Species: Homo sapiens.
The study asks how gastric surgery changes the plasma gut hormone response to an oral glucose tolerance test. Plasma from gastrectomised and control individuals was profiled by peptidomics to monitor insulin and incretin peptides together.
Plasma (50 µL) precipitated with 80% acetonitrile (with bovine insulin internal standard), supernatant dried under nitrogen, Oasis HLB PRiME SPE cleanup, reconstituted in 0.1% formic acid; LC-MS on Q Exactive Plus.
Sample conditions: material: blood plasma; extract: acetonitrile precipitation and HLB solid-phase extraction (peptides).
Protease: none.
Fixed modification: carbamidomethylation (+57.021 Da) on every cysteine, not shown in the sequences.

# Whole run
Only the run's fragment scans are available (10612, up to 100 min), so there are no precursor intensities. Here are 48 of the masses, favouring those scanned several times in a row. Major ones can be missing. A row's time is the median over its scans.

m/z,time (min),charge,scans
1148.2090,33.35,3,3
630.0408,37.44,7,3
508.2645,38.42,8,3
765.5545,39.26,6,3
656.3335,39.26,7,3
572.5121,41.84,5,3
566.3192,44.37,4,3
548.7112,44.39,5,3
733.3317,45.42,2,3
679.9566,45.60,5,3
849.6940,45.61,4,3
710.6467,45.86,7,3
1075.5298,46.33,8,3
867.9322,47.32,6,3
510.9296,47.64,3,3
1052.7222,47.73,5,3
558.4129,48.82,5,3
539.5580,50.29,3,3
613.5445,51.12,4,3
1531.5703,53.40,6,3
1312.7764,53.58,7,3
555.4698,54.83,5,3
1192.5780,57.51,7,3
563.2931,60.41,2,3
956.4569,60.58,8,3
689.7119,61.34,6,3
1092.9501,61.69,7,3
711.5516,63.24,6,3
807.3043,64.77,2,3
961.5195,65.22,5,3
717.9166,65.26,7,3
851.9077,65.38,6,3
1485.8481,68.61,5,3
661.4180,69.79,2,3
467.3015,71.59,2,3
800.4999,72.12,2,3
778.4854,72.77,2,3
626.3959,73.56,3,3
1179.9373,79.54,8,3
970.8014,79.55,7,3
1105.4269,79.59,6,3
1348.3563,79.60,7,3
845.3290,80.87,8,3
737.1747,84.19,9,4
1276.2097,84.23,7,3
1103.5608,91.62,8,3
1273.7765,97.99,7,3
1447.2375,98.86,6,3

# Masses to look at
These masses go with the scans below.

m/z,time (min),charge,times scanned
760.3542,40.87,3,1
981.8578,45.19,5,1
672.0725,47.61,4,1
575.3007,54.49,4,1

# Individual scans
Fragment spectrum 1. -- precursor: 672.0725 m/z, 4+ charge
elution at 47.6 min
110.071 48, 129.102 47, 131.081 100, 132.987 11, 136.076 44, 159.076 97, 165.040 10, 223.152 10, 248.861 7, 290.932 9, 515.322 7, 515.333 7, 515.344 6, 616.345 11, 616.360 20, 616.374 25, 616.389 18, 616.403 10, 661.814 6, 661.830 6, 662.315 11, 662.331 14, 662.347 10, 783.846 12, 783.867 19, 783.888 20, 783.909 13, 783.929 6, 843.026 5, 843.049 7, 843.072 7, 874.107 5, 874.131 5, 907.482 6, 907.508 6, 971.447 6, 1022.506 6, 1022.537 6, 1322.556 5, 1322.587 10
Marked peaks:
m/z 515.33: y5
m/z 616.37: y6 +T
m/z 907.51: y8 +YQ
m/z 1022.54: y9 +D
m/z 661.83: y11++ +HY
m/z 783.89: y13++ +PF
m/z 971.45: y16++ +EMD
m/z 843.07: y21+++
m/z 159.08: b2 +SA
m/z 131.08: a2
m/z 110.07: imm(H)
m/z 136.08: imm(Y)
Best candidate: SAAEKEKEMDPFHYDYQTLRIGG
Est. probability: 0.90

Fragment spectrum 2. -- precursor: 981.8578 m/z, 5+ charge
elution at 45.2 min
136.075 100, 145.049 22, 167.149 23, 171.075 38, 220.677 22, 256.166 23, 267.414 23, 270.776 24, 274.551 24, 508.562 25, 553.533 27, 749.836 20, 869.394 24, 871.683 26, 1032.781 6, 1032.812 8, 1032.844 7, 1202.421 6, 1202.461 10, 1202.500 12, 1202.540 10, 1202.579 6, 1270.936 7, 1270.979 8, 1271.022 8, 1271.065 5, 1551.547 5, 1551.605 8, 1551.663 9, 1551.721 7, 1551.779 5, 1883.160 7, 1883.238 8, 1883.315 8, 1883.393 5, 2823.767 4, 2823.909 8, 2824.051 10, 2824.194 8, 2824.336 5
Marked peaks: none
Best candidate: no reliable match

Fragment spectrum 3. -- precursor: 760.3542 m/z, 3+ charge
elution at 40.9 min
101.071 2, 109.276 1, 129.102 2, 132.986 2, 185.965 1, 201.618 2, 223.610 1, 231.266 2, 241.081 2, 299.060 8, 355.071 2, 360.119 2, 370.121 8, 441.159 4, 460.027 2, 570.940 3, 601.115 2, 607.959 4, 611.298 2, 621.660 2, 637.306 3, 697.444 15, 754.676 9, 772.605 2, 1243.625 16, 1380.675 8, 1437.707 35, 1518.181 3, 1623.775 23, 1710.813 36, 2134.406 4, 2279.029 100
Marked peaks:
m/z 697.44: y6
m/z 1243.63: y11
m/z 1380.68: y12 +H
m/z 1437.71: y13 +G
m/z 1623.78: y14 +W
m/z 1710.81: y15 +S
m/z 637.31: y17+++ +AQ
m/z 241.08: b2 +(-17.03)-QE
m/z 370.12: b3 +E
m/z 441.16: b4 +A
m/z 754.68: prec-NH3+++
m/z 2279.03: prec
m/z 101.07: imm(Q)
Best candidate: (-17.03)-QEEAQSWGHSSEQDGLRVPR
Est. probability: 0.90

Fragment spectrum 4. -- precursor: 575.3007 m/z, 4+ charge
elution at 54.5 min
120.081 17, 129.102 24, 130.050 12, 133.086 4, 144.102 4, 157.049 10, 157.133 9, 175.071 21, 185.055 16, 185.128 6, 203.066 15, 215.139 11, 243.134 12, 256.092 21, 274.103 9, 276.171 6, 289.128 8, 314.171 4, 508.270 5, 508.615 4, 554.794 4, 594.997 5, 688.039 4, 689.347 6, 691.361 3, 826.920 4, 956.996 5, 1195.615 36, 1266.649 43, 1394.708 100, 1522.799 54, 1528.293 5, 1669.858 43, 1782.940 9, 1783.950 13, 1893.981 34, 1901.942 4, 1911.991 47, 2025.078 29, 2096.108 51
Marked peaks:
m/z 554.79: y10++
m/z 1195.62: y11 +S
m/z 1266.65: y12 +A
m/z 1394.71: y13 +Q
m/z 1522.80: y14 +K
m/z 508.27: y14+++
m/z 1669.86: y15 +F
m/z 1782.94: y16 +I
m/z 595.00: y16+++
m/z 1911.99: y17 +E
m/z 2025.08: y18 +L
m/z 2096.11: y19 +A
m/z 203.07: b2 +DS
m/z 274.10: b3 +A
m/z 689.35: y13-NH3++
m/z 826.92: y15-NH3++
m/z 1893.98: y17-H2O
m/z 185.06: b2-H2O
m/z 256.09: b3-H2O
m/z 175.07: a2
m/z 157.13: int(AL-CO)
m/z 185.13: int(AL)
m/z 215.14: int(LE-CO)
m/z 243.13: int(LE)
m/z 276.17: int(FK)
m/z 314.17: int(ALE)
m/z 120.08: imm(F)
m/z 1783.95: y16 iso1
Best candidate: DSALEIFKQASAFSRASQRSV
Est. probability: 0.99

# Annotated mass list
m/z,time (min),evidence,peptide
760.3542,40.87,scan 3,(-17.03)-QEEAQSWGHSSEQDGLRVPR
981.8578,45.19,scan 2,no label
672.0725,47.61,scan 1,SAAEKEKEMDPFHYDYQTLRIGG
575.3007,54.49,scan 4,DSALEIFKQASAFSRASQRSV